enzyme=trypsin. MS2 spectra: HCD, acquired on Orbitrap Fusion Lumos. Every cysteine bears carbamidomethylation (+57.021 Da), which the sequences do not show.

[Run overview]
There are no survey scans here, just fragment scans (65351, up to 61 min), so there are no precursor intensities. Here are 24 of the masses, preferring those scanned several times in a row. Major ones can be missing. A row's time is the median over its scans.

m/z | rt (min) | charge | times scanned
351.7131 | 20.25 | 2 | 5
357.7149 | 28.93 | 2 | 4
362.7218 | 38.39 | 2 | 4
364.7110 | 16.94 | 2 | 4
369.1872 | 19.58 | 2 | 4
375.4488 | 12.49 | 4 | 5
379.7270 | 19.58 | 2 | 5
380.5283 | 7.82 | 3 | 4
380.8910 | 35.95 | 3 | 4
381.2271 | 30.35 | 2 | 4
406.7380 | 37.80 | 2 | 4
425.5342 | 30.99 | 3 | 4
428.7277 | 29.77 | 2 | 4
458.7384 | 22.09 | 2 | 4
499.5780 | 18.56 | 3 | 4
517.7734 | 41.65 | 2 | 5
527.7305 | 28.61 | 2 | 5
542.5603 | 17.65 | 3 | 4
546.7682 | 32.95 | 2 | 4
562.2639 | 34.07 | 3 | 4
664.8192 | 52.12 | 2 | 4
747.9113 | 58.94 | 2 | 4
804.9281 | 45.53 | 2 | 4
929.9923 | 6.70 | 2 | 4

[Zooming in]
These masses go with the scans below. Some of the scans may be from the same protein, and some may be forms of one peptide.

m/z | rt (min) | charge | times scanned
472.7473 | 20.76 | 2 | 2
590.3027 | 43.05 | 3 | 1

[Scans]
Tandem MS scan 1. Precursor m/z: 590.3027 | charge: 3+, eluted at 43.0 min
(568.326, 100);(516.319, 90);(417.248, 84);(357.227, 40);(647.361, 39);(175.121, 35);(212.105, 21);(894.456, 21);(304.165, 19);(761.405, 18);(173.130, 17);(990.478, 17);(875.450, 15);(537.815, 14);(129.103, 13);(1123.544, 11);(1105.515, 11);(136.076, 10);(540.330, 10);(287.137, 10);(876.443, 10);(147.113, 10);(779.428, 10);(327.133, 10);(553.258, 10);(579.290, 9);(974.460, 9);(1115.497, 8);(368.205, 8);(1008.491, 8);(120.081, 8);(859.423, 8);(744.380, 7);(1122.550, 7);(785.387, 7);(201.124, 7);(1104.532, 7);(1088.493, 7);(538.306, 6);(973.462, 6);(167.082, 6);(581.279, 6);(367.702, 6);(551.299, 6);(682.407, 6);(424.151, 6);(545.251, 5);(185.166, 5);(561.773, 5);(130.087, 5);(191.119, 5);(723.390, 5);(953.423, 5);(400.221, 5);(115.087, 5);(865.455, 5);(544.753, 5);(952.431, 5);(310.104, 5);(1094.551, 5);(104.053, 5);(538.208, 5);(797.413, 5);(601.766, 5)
Candidate peptides: {"SLRPNPNDNNMVIER": "near certain, 99%"}
Labelled peaks:
- y1, 175.121
- y2, 304.165
- y3, 417.248
- y4, 516.319
- y5, 647.361
- y6, 761.405
- y7, 875.450
- y8, 990.478
- b2, 201.124
- b3, 357.227
- b5, 568.326
- b7, 779.428
- b8, 894.456
- b9, 1008.491
- b10, 1122.550
- b10++, 561.773
- y2-NH3, 287.137
- y3-NH3, 400.221
- y6-NH3, 744.380
- y8-NH3, 973.462
- b5-NH3, 551.299
- b8-H2O, 876.443
- b10-H2O, 1104.532
- b10-NH3, 1105.515
- b10-NH3++, 553.258
- a2, 173.130
- a5, 540.330
- a10, 1094.551
- internal-PN, 212.105
- internal-PND, 327.133
- internal-RPN, 368.205
- M immonium, 104.053

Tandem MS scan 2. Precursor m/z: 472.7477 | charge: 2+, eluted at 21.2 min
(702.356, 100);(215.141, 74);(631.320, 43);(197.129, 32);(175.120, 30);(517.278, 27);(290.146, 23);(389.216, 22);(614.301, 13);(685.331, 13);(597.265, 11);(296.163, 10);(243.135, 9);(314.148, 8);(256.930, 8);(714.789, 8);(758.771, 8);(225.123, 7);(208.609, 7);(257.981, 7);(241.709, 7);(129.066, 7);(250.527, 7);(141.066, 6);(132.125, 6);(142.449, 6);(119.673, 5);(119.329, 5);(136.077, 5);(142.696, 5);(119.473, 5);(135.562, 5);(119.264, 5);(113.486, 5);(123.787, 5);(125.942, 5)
Candidate peptides: {"EIANQVDR": "near certain, 99%"}
Labelled peaks:
- y1, 175.120
- y2, 290.146
- y3, 389.216
- y4, 517.278
- y5, 631.320
- y6, 702.356
- b2, 243.135
- y6-NH3, 685.331
- b2-H2O, 225.123
- b3-H2O, 296.163
- a2, 215.141
- internal-ANQ, 314.148

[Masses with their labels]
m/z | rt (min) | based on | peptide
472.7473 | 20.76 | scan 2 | EIANQVDR
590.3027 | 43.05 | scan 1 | SLRPNPNDNNMVIER